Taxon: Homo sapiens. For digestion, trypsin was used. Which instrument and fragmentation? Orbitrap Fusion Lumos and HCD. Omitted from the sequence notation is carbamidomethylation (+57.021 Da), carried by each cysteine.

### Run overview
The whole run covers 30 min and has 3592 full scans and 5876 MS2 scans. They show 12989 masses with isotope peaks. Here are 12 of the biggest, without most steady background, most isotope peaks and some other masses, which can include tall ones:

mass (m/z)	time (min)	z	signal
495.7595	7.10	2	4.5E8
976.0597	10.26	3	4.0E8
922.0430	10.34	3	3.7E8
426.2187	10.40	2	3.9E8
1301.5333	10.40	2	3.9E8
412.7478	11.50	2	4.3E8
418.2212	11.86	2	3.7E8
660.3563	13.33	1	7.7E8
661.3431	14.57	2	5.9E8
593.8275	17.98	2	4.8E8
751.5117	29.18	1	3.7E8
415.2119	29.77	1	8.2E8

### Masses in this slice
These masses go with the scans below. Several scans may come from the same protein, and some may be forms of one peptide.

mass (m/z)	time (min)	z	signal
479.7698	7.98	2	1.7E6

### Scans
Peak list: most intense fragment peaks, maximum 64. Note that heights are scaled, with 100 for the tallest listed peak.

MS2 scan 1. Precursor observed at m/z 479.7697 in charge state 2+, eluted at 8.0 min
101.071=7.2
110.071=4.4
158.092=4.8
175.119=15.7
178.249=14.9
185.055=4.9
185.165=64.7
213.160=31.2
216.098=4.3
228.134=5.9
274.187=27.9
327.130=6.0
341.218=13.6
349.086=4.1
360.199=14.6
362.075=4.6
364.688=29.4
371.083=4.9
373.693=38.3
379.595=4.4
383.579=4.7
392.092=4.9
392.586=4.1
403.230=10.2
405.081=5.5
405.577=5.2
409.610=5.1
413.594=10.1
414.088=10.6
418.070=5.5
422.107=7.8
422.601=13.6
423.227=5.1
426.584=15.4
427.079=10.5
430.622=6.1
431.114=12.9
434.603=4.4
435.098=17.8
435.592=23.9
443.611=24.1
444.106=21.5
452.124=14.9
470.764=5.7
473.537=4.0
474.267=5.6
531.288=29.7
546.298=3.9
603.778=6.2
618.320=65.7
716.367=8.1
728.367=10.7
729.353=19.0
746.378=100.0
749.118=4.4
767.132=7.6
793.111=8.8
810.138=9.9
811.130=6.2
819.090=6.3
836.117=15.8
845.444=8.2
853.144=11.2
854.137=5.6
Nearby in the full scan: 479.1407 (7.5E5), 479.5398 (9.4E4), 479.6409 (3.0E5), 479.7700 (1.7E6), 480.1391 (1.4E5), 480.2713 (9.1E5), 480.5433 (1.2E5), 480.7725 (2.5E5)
Identified fragments: 175.119: y_1 +R | 274.187: y_2 +V | 403.230: y_3 +E | 474.267: y_4 +A | 531.288: y_5 +G | 618.320: y_6 +S | 746.378: y_7 +Q | 373.693: y_7(2+) | 845.444: y_8 +V | 423.227: y_8(2+) | 213.160: b_2 +LV | 341.218: b_3 +Q | 158.092: y_1-NH3 | 728.367: y_7-H2O | 729.353: y_7-NH3 | 364.688: y_7-H2O(2+) | 185.165: a_2 | 470.764: prec-H2O(2+) | 216.098: internal QS | 228.134: internal VQ | 101.071: imm Q
Match: LVQSGAEVR
Match confidence: confident, 99%
From: Immunoglobulin epsilon heavy chain (P0DOX4)

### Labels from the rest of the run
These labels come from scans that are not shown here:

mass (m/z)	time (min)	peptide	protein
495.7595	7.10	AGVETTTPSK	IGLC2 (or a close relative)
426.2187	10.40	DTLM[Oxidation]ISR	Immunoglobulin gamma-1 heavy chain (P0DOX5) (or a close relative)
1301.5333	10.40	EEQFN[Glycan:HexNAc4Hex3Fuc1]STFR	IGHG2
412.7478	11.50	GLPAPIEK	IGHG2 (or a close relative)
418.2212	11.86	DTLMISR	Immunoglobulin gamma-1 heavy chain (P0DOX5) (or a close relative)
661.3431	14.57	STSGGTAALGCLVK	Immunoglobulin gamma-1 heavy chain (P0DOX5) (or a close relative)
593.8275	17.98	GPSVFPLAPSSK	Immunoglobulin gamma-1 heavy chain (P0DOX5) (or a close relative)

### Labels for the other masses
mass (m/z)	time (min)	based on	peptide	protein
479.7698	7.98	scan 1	LVQSGAEVR	Immunoglobulin epsilon heavy chain (P0DOX4)
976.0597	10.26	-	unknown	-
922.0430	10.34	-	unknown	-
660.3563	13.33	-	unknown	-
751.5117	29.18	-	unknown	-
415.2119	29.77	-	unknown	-